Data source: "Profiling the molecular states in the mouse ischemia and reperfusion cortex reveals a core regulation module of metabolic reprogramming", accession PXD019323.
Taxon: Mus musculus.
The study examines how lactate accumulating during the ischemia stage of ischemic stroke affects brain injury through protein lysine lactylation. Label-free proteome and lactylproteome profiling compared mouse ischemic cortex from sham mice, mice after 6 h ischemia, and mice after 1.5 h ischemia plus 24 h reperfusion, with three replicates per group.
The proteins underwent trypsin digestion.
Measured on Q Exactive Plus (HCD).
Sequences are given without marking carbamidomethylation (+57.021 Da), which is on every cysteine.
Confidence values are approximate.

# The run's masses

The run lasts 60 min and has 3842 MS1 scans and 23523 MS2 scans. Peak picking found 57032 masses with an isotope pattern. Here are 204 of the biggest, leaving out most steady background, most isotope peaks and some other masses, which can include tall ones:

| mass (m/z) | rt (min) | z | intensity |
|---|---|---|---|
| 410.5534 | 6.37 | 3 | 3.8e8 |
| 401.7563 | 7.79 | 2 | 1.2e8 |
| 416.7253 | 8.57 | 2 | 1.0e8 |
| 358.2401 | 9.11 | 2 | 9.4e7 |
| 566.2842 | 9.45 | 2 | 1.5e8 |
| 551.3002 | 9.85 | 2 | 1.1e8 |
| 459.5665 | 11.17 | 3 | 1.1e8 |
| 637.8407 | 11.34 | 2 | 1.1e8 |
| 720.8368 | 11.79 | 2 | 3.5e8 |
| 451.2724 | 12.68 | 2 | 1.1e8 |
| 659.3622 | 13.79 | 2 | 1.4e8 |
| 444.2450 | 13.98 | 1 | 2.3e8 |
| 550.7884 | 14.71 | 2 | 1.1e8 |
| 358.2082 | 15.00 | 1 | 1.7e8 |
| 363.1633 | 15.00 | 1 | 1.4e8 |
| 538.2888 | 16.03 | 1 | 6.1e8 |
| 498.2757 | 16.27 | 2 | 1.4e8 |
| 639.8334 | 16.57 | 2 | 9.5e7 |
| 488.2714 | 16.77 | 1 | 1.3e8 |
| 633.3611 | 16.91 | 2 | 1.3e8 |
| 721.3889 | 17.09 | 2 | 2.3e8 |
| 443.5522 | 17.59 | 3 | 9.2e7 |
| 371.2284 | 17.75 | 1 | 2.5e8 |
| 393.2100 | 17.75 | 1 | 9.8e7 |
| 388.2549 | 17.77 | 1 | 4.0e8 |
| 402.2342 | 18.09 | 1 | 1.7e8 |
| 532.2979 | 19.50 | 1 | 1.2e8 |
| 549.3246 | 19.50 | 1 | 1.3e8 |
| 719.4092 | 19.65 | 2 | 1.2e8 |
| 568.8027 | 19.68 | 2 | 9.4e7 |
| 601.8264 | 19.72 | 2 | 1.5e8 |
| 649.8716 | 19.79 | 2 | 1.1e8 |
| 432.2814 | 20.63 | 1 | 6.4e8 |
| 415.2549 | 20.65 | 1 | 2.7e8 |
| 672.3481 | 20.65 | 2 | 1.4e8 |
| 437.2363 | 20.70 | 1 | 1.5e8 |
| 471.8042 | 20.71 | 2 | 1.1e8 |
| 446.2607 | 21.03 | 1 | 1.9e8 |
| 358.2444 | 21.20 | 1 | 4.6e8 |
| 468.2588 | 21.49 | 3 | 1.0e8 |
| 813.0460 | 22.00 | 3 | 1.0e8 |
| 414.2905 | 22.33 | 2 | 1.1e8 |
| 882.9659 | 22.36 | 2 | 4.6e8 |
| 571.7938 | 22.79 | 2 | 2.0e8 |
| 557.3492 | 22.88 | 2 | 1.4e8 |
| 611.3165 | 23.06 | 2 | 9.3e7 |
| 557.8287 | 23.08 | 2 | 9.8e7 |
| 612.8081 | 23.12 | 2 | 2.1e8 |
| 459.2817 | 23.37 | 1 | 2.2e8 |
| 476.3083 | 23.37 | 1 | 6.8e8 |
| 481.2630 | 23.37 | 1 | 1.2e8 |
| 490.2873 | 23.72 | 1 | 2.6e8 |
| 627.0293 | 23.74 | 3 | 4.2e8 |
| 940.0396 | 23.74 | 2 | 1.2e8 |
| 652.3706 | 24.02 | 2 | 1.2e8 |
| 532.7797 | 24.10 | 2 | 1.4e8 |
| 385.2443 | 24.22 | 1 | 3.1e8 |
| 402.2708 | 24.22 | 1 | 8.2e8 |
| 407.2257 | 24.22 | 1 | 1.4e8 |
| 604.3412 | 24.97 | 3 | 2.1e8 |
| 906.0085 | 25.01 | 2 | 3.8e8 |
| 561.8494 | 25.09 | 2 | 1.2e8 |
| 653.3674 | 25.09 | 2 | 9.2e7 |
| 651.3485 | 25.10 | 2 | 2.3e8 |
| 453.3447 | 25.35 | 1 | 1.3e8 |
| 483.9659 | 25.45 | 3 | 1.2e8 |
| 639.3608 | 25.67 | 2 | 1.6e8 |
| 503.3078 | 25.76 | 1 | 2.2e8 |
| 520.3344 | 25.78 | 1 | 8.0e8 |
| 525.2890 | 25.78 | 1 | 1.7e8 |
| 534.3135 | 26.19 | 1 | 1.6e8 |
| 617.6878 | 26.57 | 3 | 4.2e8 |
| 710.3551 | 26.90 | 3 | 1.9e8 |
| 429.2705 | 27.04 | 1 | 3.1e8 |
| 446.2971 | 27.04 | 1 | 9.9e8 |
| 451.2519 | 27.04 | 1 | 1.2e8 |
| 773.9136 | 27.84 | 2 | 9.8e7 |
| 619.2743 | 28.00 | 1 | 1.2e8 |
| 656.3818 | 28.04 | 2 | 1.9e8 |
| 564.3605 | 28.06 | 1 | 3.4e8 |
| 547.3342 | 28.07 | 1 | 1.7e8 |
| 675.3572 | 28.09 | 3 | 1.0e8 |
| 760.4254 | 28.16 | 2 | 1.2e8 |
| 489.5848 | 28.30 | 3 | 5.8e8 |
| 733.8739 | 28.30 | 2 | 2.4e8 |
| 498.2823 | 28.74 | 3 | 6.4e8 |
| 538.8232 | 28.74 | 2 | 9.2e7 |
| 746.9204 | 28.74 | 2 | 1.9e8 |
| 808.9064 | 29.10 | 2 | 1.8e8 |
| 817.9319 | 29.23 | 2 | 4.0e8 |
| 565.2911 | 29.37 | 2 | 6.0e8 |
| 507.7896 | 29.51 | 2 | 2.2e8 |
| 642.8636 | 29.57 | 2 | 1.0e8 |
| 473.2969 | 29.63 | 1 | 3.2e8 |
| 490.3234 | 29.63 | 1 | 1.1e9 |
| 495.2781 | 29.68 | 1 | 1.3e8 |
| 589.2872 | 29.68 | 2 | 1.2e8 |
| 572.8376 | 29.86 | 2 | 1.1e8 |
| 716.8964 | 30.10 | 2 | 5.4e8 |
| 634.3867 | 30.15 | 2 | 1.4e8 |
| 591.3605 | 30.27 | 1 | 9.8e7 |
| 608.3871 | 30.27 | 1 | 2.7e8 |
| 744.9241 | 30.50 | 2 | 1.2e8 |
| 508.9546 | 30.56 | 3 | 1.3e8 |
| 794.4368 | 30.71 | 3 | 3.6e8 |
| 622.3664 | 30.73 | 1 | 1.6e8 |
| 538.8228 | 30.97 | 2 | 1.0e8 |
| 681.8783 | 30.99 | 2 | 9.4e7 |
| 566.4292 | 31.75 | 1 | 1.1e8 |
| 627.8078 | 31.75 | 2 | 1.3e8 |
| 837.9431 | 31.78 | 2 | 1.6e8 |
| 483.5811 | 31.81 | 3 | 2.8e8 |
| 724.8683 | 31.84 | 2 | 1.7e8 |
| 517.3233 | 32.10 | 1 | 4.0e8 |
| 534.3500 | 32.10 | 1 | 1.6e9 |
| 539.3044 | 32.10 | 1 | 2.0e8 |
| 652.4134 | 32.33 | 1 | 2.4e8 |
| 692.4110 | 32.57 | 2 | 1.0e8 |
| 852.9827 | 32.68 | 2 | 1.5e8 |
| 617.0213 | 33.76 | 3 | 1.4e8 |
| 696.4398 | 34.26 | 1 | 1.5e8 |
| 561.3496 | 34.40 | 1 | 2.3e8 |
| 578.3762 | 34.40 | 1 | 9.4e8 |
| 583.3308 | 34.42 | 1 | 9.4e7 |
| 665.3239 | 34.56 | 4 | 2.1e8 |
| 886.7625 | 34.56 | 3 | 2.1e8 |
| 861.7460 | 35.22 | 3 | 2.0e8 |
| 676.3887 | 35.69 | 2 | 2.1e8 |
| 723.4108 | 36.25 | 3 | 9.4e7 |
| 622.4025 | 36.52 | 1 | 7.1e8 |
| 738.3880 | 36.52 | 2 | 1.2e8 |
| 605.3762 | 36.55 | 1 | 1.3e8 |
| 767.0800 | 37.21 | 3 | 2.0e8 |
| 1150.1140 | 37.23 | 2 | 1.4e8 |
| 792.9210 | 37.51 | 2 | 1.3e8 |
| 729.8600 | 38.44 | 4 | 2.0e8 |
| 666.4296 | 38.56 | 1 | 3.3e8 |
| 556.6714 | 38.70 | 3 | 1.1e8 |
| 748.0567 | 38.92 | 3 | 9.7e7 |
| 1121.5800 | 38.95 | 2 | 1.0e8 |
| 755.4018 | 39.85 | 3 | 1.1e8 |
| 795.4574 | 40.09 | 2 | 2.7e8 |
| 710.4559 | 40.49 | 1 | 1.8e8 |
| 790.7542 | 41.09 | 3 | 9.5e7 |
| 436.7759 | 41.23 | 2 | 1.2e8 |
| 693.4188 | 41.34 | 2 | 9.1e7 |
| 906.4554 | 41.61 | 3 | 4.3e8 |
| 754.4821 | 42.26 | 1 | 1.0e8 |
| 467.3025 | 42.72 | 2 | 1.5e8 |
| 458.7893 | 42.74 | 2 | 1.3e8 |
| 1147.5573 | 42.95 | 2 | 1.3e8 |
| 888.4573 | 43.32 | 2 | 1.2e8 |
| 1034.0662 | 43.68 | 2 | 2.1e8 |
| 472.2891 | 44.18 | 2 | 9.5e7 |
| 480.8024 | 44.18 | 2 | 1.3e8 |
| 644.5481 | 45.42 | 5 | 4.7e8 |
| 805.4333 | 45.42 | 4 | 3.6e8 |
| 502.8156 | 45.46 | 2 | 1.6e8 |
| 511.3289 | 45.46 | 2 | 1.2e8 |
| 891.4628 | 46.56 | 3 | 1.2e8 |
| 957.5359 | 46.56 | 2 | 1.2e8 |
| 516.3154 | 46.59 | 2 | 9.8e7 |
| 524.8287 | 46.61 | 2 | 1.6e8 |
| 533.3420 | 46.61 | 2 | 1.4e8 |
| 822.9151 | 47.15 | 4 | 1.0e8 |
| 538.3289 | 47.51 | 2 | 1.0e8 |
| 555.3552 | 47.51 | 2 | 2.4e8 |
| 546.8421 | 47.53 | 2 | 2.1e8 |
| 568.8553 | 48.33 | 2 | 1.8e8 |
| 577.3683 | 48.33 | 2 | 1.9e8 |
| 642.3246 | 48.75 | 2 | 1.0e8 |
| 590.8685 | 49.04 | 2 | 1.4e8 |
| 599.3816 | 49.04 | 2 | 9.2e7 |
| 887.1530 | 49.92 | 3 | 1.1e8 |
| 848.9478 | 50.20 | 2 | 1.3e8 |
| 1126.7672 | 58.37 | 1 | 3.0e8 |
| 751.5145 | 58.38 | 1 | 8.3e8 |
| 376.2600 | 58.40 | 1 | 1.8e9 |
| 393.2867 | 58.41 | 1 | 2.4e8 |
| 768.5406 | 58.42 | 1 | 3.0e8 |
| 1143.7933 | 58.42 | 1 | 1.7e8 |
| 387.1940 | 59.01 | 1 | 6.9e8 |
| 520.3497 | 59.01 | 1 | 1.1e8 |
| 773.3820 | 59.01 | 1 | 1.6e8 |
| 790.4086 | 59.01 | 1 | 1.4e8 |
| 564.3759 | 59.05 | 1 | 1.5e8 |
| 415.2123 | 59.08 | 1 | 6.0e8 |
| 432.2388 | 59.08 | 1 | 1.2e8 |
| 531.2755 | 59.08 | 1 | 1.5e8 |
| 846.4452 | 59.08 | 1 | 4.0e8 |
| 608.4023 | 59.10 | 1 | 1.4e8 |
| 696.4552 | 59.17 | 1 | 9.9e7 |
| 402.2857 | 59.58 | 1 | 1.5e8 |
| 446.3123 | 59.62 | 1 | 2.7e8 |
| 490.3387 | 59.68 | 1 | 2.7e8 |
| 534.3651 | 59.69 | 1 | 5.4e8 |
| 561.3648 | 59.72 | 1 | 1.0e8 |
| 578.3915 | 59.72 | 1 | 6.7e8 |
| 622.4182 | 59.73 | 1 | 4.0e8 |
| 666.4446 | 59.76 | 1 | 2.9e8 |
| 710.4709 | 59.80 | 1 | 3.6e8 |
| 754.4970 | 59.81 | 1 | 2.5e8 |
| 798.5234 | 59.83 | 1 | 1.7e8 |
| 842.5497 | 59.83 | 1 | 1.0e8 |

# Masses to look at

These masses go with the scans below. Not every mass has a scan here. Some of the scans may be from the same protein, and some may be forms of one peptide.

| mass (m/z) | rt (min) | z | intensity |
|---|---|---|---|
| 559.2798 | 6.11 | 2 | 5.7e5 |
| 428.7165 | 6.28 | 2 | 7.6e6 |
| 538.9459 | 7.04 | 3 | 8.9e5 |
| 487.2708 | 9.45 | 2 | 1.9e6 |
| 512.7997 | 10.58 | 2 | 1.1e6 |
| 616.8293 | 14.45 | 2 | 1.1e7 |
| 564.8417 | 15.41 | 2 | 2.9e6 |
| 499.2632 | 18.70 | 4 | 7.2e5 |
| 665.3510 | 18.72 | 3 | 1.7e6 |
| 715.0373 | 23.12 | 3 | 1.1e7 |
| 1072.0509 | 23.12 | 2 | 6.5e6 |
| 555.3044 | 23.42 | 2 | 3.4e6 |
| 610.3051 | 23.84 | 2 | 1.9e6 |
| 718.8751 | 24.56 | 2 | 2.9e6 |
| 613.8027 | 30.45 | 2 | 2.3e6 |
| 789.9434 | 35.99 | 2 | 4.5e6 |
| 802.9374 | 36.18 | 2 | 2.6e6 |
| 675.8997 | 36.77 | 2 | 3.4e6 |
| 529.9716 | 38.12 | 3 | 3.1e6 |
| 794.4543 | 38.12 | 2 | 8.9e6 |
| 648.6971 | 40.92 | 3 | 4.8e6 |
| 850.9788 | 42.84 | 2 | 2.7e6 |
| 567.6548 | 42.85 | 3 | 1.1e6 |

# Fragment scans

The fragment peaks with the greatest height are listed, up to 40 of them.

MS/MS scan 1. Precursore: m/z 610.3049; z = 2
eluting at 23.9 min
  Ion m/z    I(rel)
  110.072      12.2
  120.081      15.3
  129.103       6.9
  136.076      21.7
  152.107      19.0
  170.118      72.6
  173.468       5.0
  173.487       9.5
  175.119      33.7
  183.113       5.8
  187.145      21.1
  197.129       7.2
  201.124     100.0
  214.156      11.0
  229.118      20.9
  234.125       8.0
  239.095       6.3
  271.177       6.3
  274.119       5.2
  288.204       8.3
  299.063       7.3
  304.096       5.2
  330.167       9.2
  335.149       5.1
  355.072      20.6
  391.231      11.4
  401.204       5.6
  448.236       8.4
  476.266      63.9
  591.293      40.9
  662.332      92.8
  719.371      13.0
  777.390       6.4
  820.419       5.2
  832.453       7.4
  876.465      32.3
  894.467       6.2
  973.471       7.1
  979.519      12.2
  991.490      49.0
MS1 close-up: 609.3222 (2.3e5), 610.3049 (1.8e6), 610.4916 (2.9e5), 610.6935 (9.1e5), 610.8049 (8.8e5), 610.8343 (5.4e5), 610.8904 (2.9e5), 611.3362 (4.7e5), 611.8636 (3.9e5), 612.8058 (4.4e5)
Top candidate: DLDK(hib)ADGMIR
Certainty: fairly confident
Other candidates: none found
Peak assignments: 175.119 y1+, 201.124 a2+, 229.118 b2+, 271.177 y2-NH3+, 288.204 y2+, 304.096 internal DGM, 330.167 internal DK(hib), 401.204 internal DK(hib)A, 476.266 y4+, 591.293 y5+, 662.332 y6+, 876.465 y7+, 973.471 y8-H2O+, 991.490 y8+

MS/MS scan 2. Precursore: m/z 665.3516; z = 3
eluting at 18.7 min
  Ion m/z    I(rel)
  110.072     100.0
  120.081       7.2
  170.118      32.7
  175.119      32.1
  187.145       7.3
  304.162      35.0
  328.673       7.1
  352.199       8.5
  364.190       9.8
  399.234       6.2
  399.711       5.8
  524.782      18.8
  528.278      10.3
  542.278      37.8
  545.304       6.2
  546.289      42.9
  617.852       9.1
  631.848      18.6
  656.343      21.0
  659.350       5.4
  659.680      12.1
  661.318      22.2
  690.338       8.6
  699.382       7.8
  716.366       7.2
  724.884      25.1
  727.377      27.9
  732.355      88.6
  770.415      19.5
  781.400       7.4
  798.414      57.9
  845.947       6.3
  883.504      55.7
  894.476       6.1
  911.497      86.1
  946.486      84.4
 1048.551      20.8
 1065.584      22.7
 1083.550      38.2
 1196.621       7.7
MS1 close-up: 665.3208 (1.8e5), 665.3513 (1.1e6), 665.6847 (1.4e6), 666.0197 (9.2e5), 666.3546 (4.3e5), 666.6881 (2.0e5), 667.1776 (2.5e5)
Top candidate: RLEEQAALHK(hib)ADIEER
Certainty: fairly confident
Other candidates: none found
Peak assignments: 110.072 immonium H, 175.119 y1+, 304.162 y2+, 328.673 b5++, 352.199 internal HK(hib), 364.190 b6++, 399.234 b3+, 399.711 b7++, 524.782 b9++, 528.278 b4+, 542.278 y8++, 546.289 y4+, 631.848 b10++, 656.343 b5+, 659.350 prec-H2O+++, 659.680 prec-NH3+++, 661.318 y5+, 699.382 a6+, 716.366 b12-NH3++, 724.884 b12++, 727.377 b6+, 732.355 y6+, 770.415 a7+, 798.414 b7+, 845.947 b14++, 883.504 a8+, 894.476 b8-NH3+, 911.497 b8+, 946.486 y7+, 1048.551 b9+, 1083.550 y8+, 1196.621 y9+

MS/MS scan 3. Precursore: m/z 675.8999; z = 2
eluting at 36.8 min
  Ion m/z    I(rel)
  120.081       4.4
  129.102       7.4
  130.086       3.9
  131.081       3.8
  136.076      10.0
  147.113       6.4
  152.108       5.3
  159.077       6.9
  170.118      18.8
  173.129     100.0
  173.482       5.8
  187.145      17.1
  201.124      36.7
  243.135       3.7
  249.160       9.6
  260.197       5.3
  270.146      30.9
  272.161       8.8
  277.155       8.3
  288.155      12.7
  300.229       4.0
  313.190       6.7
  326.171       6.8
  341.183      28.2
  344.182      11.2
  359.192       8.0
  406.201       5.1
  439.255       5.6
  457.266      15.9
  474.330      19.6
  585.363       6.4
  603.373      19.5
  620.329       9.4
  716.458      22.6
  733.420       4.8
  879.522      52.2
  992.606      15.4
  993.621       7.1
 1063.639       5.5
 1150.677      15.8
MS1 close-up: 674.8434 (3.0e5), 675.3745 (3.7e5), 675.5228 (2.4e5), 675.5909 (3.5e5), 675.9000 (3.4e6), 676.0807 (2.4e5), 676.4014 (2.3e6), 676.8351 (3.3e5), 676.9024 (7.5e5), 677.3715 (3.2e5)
Top candidate: SLSAIYLEK(hib)LK
Certainty: fairly confident
Other candidates: none found
Peak assignments: 129.102 y1-H2O+, 130.086 y1-NH3+, 131.081 internal SA-CO, 136.076 immonium Y, 147.113 y1+, 159.077 internal SA, 173.129 a2+, 201.124 b2+, 243.135 internal LE, 249.160 internal IY-CO, 260.197 y2+, 270.146 b3-H2O+, 272.161 internal LSA, 277.155 internal IY, 288.155 b3+, 326.171 internal EK(hib)-H2O, 341.183 b4-H2O+, 344.182 internal EK(hib), 359.192 b4+, 406.201 internal YLE, 439.255 internal LEK(hib)-H2O, 457.266 internal LEK(hib), 474.330 y3+, 585.363 y4-H2O+, 603.373 y4+, 620.329 internal YLEK(hib), 716.458 y5+, 879.522 y6+, 992.606 y7+, 1063.639 y8+, 1150.677 y9+

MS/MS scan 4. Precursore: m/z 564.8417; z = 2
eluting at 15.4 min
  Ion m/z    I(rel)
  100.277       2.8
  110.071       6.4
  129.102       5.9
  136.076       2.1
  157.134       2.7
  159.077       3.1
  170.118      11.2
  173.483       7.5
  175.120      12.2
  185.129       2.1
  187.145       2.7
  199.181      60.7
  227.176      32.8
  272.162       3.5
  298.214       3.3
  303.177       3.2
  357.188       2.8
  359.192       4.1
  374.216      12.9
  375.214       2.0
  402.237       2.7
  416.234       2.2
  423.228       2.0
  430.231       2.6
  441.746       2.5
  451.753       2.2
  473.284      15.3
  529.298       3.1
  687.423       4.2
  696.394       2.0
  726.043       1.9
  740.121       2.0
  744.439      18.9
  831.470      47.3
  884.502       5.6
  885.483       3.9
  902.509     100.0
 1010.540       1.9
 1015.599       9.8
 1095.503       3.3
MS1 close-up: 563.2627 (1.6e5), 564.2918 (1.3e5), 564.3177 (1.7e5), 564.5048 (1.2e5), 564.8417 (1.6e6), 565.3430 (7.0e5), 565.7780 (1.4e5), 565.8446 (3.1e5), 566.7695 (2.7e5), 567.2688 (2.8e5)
Top candidate: LLASGK(hib)VAQR
Certainty: fairly confident
Other candidates: none found
Peak assignments: 157.134 internal LA-CO, 159.077 internal AS, 175.120 y1+, 185.129 internal LA, 199.181 a2+, 227.176 b2+, 272.162 internal GK(hib), 298.214 b3+, 303.177 y2+, 357.188 y3-NH3+, 359.192 internal SGK(hib), 374.216 y3+, 430.231 internal ASGK(hib), 473.284 y4+, 687.423 y5+, 744.439 y6+, 831.470 y7+, 884.502 y8-H2O+, 885.483 y8-NH3+, 902.509 y8+, 1015.599 y9+

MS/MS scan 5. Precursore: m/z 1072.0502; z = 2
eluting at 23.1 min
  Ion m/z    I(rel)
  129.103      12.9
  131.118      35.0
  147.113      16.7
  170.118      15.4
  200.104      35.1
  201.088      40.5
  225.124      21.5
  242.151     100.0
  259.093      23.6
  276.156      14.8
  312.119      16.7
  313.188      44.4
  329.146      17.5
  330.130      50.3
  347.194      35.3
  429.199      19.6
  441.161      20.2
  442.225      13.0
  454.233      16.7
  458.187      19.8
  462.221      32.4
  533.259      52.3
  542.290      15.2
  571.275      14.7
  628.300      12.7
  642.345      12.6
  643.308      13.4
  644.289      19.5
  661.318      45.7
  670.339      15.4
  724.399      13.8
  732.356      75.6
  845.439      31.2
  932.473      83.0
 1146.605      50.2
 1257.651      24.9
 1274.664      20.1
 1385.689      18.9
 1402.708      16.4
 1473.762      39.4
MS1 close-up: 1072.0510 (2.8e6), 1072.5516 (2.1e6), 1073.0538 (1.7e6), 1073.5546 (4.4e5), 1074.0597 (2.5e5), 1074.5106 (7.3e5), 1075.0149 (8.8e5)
Top candidate: LQAEEVAQQK(hib)SLAQADAEK
Certainty: fairly confident
Other candidates: none found
Peak assignments: 129.103 y1-H2O+, 147.113 y1+, 200.104 internal QA, 201.088 internal AE, 225.124 b2-NH3+, 242.151 b2+, 259.093 internal EE, 276.156 y2+, 312.119 internal AEE-H2O, 313.188 b3+, 329.146 internal QAE, 330.130 internal AEE, 347.194 y3+, 429.199 internal AEEV, 458.187 internal QAEE, 462.221 y4+, 533.259 y5+, 571.275 b5+, 642.345 a6+, 643.308 y6-H2O+, 644.289 y6-NH3+, 661.318 y6+, 670.339 b6+, 732.356 y7+, 845.439 y8+, 932.473 y9+, 1146.605 y10+, 1274.664 y11+, 1385.689 y12-NH3+, 1473.762 y13+

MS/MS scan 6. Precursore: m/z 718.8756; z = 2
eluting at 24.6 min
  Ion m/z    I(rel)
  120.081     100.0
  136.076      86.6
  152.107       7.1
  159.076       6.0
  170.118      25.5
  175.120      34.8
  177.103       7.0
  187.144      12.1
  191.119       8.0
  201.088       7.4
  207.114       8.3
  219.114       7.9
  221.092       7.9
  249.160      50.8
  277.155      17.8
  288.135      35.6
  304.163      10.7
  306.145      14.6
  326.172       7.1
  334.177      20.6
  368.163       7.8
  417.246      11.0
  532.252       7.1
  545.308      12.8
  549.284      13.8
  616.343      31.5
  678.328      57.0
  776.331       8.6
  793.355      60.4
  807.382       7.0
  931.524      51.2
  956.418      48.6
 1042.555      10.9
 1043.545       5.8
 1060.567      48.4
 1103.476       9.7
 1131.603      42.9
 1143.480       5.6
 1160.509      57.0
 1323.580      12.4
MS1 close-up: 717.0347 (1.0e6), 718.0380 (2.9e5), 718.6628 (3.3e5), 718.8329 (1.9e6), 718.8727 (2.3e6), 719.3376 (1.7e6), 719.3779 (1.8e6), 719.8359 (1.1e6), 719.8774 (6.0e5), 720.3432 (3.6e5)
Top candidate: ASFAEK(hib)TAQLER
Certainty: fairly confident
Other candidates: none found
Peak assignments: 120.081 immonium F, 159.076 b2+, 175.120 y1+, 191.119 internal FA-CO, 201.088 internal AE, 219.114 internal FA, 288.135 b3-H2O+, 304.163 y2+, 306.145 b3+, 417.246 y3+, 545.308 y4+, 616.343 y5+, 931.524 y7+, 1042.555 y8-H2O+, 1043.545 y8-NH3+, 1060.567 y8+, 1131.603 y9+

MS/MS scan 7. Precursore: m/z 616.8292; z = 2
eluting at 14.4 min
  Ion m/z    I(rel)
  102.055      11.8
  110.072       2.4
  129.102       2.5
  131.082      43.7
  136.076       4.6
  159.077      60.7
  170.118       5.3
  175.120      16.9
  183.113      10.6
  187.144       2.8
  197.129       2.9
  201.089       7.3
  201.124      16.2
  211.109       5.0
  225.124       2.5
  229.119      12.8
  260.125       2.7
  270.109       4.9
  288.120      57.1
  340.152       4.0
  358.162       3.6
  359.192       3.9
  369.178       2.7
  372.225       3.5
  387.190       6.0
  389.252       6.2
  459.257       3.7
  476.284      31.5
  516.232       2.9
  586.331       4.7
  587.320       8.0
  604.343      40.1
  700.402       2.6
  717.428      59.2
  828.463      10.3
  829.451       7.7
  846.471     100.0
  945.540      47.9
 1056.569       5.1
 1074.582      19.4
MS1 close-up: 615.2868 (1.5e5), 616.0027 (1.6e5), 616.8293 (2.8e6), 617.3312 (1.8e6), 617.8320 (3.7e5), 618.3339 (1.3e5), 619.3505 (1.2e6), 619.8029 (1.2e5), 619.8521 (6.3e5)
Top candidate: SAEVELQSK(hib)R
Certainty: fairly confident
Other candidates: none found
Peak assignments: 102.055 immonium E, 131.082 a2+, 159.077 b2+, 175.120 y1+, 201.089 internal AE, 201.124 internal EV-CO, 211.109 internal EV-H2O, 229.119 internal EV, 260.125 a3+, 270.109 b3-H2O+, 288.120 b3+, 340.152 internal EVE-H2O, 358.162 internal EVE, 359.192 a4+, 369.178 b4-H2O+, 372.225 y2-NH3+, 387.190 b4+, 389.252 y2+, 459.257 y3-NH3+, 476.284 y3+, 516.232 b5+, 586.331 y4-H2O+, 587.320 y4-NH3+, 604.343 y4+, 700.402 y5-NH3+, 717.428 y5+, 828.463 y6-H2O+, 829.451 y6-NH3+, 846.471 y6+, 945.540 y7+, 1056.569 y8-H2O+, 1074.582 y8+

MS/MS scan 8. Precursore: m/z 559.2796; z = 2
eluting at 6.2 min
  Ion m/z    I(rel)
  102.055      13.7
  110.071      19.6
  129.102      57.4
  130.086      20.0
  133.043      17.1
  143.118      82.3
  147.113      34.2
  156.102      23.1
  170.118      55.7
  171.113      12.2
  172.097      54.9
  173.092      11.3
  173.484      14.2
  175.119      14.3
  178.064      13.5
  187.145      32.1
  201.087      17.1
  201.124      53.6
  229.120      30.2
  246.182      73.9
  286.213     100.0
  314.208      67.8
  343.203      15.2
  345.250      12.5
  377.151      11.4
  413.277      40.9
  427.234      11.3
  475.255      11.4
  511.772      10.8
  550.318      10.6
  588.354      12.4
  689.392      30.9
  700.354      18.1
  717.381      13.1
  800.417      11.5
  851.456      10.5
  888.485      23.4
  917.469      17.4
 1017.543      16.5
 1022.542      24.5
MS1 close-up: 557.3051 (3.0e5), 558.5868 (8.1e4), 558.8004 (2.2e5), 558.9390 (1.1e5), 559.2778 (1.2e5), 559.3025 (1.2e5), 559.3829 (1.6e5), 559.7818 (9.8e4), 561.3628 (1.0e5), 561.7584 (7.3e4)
Top candidate: AEEAEAQK(hib)R
Certainty: tentative
Other candidates: EAAEEKAGAGGK (doubtful)
Peak assignments under the best match: 102.055 immonium E, 173.092 a2+, 175.119 y1+, 201.087 b2+, 588.354 y4+, 700.354 y5-NH3+, 717.381 y5+, 917.469 y7+

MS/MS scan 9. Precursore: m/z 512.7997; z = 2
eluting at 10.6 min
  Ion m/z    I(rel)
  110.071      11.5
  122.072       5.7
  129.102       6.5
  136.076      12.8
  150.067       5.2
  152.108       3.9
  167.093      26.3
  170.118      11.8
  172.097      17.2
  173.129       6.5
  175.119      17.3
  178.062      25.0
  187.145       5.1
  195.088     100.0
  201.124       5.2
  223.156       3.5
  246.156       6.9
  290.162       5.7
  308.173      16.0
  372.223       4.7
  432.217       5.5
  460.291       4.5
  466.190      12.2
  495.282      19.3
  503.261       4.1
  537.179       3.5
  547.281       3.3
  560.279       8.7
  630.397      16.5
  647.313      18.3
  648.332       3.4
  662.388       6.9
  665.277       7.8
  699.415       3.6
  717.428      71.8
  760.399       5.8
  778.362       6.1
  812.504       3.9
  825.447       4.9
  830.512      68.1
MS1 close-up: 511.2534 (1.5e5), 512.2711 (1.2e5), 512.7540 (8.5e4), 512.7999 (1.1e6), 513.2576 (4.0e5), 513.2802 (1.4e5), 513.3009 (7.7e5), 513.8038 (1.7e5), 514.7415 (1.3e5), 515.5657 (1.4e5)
Top candidate: GHLSGLAK(hib)R
Certainty: fairly confident
Other candidates: none found
Peak assignments: 110.071 immonium H, 167.093 a2+, 173.129 internal LS-CO, 175.119 y1+, 195.088 b2+, 201.124 internal LS, 290.162 b3-H2O+, 308.173 b3+, 372.223 y2-NH3+, 460.291 y3+, 630.397 y5+, 699.415 y6-H2O+, 717.428 y6+, 812.504 y7-H2O+, 830.512 y7+

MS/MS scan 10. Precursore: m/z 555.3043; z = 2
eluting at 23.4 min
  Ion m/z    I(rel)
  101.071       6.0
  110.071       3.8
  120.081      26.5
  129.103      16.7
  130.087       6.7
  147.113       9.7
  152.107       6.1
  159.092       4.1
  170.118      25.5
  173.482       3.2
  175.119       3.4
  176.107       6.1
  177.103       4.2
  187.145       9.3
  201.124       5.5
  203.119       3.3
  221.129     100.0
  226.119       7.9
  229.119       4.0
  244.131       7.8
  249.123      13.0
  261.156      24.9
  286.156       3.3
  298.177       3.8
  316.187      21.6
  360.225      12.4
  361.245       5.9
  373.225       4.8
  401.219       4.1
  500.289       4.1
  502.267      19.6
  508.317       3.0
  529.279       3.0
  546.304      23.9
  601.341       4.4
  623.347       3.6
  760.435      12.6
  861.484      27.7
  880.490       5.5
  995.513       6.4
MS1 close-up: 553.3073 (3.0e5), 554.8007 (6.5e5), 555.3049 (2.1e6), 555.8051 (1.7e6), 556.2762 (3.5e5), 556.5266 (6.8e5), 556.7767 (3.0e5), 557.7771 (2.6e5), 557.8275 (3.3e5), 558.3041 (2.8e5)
Top candidate: TFTK(hib)WVNK
Certainty: fairly confident
Other candidates: none found
Peak assignments: 120.081 immonium F, 129.103 y1-H2O+, 130.087 y1-NH3+, 147.113 y1+, 159.092 immonium W, 221.129 a2+, 244.131 y2-NH3+, 249.123 b2+, 261.156 y2+, 286.156 internal WV, 298.177 internal TK(hib)-H2O, 316.187 internal TK(hib), 360.225 y3+, 373.225 internal K(hib)W-CO, 401.219 internal K(hib)W, 500.289 internal K(hib)WV, 502.267 internal TK(hib)W, 529.279 y4-NH3+, 546.304 y4+, 760.435 y5+, 861.484 y6+

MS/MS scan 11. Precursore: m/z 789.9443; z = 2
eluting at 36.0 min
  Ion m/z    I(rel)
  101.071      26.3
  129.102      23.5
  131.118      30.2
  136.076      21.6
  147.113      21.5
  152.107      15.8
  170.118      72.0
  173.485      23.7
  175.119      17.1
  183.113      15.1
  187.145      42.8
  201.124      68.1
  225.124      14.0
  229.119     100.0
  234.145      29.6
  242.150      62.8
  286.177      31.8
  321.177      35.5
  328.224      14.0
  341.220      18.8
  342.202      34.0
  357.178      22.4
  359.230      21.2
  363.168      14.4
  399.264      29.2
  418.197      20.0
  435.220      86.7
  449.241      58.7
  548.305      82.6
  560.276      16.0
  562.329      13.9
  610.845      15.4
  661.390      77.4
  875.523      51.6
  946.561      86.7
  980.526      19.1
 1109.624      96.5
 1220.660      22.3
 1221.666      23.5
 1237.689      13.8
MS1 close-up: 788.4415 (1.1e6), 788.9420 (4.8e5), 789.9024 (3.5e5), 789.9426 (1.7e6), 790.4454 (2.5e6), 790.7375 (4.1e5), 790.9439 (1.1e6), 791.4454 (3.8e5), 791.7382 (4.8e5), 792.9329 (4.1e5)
Top candidate: LDLQYAK(hib)LLNSSK
Certainty: fairly confident
Other candidates: none found
Peak assignments: 101.071 immonium Q, 129.102 y1-H2O+, 136.076 immonium Y, 147.113 y1+, 201.124 a2+, 229.119 b2+, 234.145 y2+, 242.150 internal LQ, 286.177 internal AK(hib), 321.177 y3+, 328.224 internal K(hib)L, 341.220 internal LLN, 342.202 b3+, 357.178 internal DLQ, 363.168 internal QYA, 399.264 internal AK(hib)L, 418.197 y4-NH3+, 435.220 y4+, 449.241 internal YAK(hib), 548.305 y5+, 562.329 internal YAK(hib)L, 661.390 y6+, 875.523 y7+, 946.561 y8+, 1109.624 y9+, 1220.660 y10-NH3+, 1221.666 y10-NH3+ isotope, 1237.689 y10+

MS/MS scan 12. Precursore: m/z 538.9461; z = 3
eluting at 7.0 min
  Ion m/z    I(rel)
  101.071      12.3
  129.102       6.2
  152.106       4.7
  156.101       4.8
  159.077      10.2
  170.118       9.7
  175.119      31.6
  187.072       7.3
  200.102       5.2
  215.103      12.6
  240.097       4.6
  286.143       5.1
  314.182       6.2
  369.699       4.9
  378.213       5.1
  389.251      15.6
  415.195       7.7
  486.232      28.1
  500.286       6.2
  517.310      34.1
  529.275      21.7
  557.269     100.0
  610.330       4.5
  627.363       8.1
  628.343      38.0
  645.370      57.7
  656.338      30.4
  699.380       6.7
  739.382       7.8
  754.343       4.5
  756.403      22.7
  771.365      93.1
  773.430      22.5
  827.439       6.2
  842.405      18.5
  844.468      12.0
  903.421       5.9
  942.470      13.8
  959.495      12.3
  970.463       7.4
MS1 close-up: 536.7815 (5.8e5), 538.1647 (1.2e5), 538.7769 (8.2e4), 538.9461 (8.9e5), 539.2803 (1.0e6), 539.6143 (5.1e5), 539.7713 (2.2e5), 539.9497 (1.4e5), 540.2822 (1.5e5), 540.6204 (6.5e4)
Top candidate: REEAAVDAQQQK(hib)R
Certainty: fairly confident
Other candidates: none found
Peak assignments: 101.071 immonium Q, 159.077 internal DA-CO, 175.119 y1+, 187.072 internal DA, 200.102 internal AQ, 215.103 internal VD, 286.143 internal AVD, 389.251 y2+, 415.195 b3+, 486.232 b4+, 500.286 y3-NH3+, 517.310 y3+, 529.275 a5+, 557.269 b5+, 627.363 y4-H2O+, 628.343 y4-NH3+, 645.370 y4+, 656.338 b6+, 754.343 b7-NH3+, 756.403 y5-NH3+, 771.365 b7+, 773.430 y5+, 827.439 y6-NH3+, 842.405 b8+, 844.468 y6+, 942.470 y7-NH3+, 959.495 y7+, 970.463 b9+

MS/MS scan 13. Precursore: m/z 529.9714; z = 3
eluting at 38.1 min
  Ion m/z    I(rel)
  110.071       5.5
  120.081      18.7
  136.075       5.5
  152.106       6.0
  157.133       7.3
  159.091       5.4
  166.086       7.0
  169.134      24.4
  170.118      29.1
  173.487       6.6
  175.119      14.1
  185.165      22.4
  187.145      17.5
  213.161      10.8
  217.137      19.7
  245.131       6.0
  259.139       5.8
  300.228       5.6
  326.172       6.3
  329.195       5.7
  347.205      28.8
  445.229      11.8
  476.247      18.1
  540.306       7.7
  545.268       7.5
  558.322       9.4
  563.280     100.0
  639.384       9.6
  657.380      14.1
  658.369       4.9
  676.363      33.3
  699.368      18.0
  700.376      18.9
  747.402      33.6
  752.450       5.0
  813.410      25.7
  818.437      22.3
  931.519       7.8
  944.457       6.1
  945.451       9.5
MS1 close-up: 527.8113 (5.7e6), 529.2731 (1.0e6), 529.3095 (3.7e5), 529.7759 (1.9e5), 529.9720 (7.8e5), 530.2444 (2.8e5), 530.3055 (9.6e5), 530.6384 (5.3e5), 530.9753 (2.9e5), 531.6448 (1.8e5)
Top candidate: VLTEK(hib)LAAISEATR
Certainty: fairly confident
Other candidates: none found
Peak assignments: 175.119 y1+, 185.165 a2+, 213.161 b2+, 259.139 y2-NH3+, 329.195 b5++, 347.205 y3+, 445.229 internal TEK(hib), 476.247 y4+, 545.268 y5-H2O+, 563.280 y5+, 657.380 b5+, 676.363 y6+, 747.402 y7+, 752.450 b6-H2O+, 818.437 y8+, 931.519 y9+

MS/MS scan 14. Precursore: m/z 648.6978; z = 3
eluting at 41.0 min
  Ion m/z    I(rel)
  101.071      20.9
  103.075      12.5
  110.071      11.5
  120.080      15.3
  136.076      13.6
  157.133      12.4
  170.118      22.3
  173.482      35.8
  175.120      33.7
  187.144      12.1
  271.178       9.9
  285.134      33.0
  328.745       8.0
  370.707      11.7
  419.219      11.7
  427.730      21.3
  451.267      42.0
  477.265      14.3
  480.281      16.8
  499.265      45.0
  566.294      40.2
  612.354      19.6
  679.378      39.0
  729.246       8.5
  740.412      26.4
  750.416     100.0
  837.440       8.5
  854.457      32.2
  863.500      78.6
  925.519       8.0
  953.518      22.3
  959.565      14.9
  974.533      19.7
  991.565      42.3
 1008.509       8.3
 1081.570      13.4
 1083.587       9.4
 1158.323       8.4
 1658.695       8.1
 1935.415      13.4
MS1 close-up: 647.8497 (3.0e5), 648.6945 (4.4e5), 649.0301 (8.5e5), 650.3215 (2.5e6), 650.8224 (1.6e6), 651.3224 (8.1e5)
Top candidate: FHK(hib)LQNVQIALDYLR
Certainty: fairly confident
Other candidates: none found
Peak assignments: 101.071 immonium Q, 110.071 immonium H, 120.080 immonium F, 136.076 immonium Y, 175.120 y1+, 271.178 y2-NH3+, 285.134 b2+, 370.707 b5++, 419.219 b6-NH3++, 427.730 b6++, 451.267 y3+, 477.265 b7++, 499.265 b3+, 566.294 y4+, 612.354 b4+, 679.378 y5+, 740.412 b5+, 750.416 y6+, 837.440 b6-NH3+, 854.457 b6+, 863.500 y7+, 953.518 b7+, 974.533 y8-NH3+, 991.565 y8+, 1081.570 b8+

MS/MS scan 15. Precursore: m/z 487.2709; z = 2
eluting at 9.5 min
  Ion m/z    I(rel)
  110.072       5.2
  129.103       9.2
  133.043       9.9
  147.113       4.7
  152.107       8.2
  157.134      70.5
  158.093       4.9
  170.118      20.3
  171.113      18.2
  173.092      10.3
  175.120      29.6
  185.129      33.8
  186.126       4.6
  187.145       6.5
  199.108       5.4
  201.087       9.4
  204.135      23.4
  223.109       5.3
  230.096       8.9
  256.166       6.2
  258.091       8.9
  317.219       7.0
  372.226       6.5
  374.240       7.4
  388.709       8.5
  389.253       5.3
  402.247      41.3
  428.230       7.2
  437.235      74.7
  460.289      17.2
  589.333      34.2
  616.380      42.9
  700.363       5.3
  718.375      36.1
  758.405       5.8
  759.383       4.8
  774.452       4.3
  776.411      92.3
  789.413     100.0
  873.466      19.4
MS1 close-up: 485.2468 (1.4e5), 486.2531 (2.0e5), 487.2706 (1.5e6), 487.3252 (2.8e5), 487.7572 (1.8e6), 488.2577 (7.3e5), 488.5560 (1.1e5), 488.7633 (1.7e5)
Top candidate: ALAEEAK(hib)R
Certainty: fairly confident
Other candidates: none found
Peak assignments: 157.134 a2+, 158.093 y1-NH3+, 173.092 internal AE-CO, 175.120 y1+, 185.129 b2+, 201.087 internal AE, 256.166 b3+, 372.226 y2-NH3+, 389.253 y2+, 460.289 y3+, 589.333 y4+, 700.363 y5-H2O+, 718.375 y5+, 789.413 y6+

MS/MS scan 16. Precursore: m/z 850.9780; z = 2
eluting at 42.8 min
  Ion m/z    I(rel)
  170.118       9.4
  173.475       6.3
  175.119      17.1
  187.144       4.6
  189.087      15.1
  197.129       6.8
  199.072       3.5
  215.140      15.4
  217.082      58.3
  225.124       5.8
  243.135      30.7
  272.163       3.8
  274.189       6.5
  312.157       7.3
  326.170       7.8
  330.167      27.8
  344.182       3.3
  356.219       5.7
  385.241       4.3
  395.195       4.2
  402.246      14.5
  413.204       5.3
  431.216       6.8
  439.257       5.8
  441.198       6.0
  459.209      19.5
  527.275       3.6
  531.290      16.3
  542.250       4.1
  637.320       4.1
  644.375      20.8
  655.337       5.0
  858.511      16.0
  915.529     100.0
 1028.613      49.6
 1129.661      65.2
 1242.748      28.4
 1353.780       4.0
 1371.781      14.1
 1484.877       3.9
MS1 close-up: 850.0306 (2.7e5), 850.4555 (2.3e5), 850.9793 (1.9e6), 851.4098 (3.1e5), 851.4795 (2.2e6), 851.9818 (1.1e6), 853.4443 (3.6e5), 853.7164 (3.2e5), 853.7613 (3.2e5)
Top candidate: SELELTLGK(hib)LEQVR
Certainty: fairly confident
Other candidates: none found
Peak assignments: 175.119 y1+, 187.144 internal LT-CO, 189.087 a2+, 197.129 internal LT-H2O, 199.072 b2-H2O+, 215.140 internal LT, 217.082 b2+, 225.124 internal EL-H2O, 243.135 internal EL, 272.163 internal GK(hib), 274.189 y2+, 312.157 b3-H2O+, 326.170 internal ELT-H2O, 330.167 b3+, 344.182 internal ELT, 356.219 internal LEL, 402.246 y3+, 431.216 a4+, 441.198 b4-H2O+, 459.209 b4+, 531.290 y4+, 644.375 y5+, 655.337 b6-H2O+, 858.511 y6+, 915.529 y7+, 1028.613 y8+, 1129.661 y9+, 1242.748 y10+, 1353.780 y11-H2O+, 1371.781 y11+, 1484.877 y12+

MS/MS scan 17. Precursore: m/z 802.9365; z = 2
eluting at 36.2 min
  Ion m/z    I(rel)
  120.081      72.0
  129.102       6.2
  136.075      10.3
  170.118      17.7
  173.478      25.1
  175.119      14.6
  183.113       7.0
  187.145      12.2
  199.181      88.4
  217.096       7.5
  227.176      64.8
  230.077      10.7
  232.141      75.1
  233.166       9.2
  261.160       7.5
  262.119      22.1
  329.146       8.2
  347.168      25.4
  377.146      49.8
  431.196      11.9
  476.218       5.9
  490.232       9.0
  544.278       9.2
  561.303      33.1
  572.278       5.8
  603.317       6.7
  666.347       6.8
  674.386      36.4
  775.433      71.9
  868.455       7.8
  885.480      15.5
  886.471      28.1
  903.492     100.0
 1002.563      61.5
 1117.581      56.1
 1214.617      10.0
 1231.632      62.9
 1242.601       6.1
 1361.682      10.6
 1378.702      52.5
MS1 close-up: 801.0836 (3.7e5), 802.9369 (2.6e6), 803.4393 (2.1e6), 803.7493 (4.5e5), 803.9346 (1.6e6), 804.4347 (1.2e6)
Top candidate: LLFNDVQTLK(hib)DGR
Certainty: fairly confident
Other candidates: none found
Peak assignments: 120.081 immonium F, 175.119 y1+, 199.181 a2+, 227.176 b2+, 230.077 internal ND, 232.141 y2+, 233.166 internal LF-CO, 261.160 internal LF, 262.119 internal FN, 329.146 internal NDV, 347.168 y3+, 377.146 internal FND, 476.218 internal FNDV, 490.232 internal LFND, 544.278 y4-NH3+, 561.303 y4+, 603.317 b5+, 674.386 y5+, 775.433 y6+, 885.480 y7-H2O+, 886.471 y7-NH3+, 903.492 y7+, 1002.563 y8+, 1117.581 y9+, 1231.632 y10+, 1361.682 y11-NH3+, 1378.702 y11+

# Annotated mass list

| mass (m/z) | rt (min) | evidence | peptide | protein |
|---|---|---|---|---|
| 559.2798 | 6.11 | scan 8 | AEEAEAQK(hib)R (only a guess) | Plec, if the peptide is right |
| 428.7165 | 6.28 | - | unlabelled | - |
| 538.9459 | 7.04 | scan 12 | REEAAVDAQQQK(hib)R | Plec |
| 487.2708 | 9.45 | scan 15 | ALAEEAK(hib)R | Plec |
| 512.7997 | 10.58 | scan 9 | GHLSGLAK(hib)R | Plec |
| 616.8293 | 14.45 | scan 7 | SAEVELQSK(hib)R | Plec |
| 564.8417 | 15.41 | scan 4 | LLASGK(hib)VAQR | Plec |
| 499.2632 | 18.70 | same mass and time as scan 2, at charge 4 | RLEEQAALHK(hib)ADIEER | Plec |
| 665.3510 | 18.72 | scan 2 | RLEEQAALHK(hib)ADIEER | Plec |
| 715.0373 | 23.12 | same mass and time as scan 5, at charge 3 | LQAEEVAQQK(hib)SLAQADAEK | Plec |
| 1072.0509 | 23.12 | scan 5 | LQAEEVAQQK(hib)SLAQADAEK | Plec |
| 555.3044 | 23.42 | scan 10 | TFTK(hib)WVNK | Plec (or a close relative) |
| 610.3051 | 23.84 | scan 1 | DLDK(hib)ADGMIR | Plec |
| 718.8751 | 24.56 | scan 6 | ASFAEK(hib)TAQLER | Plec |
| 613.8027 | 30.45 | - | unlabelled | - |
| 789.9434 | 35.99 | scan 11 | LDLQYAK(hib)LLNSSK | Plec |
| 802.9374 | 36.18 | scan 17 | LLFNDVQTLK(hib)DGR | Plec |
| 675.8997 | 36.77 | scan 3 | SLSAIYLEK(hib)LK | Plec |
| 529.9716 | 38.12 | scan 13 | VLTEK(hib)LAAISEATR | Plec |
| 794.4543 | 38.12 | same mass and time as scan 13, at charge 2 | VLTEK(hib)LAAISEATR | Plec |
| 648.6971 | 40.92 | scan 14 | FHK(hib)LQNVQIALDYLR | Plec |
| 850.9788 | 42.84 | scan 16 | SELELTLGK(hib)LEQVR | Plec |
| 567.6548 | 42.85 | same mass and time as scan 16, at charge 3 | SELELTLGK(hib)LEQVR | Plec |

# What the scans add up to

- Scans 1, 2, 3, 4, 5, 6, 7, 9, 10, 11, 12, 13, 14, 15, 16 and 17: 16 peptides of Plectin (Plec, Q9QXS1). These scans cover residues 190-197, 245-259, 573-582, 589-611, 742-754, 924-932, 1210-1234, 1549-1561, 1718-1739, 1791-1809, 1953-1960, 1979-1992 and 2024-2039 of its 4691 residues. 1 of the peptides could also come from a close relative. Scan 8 may belong here too.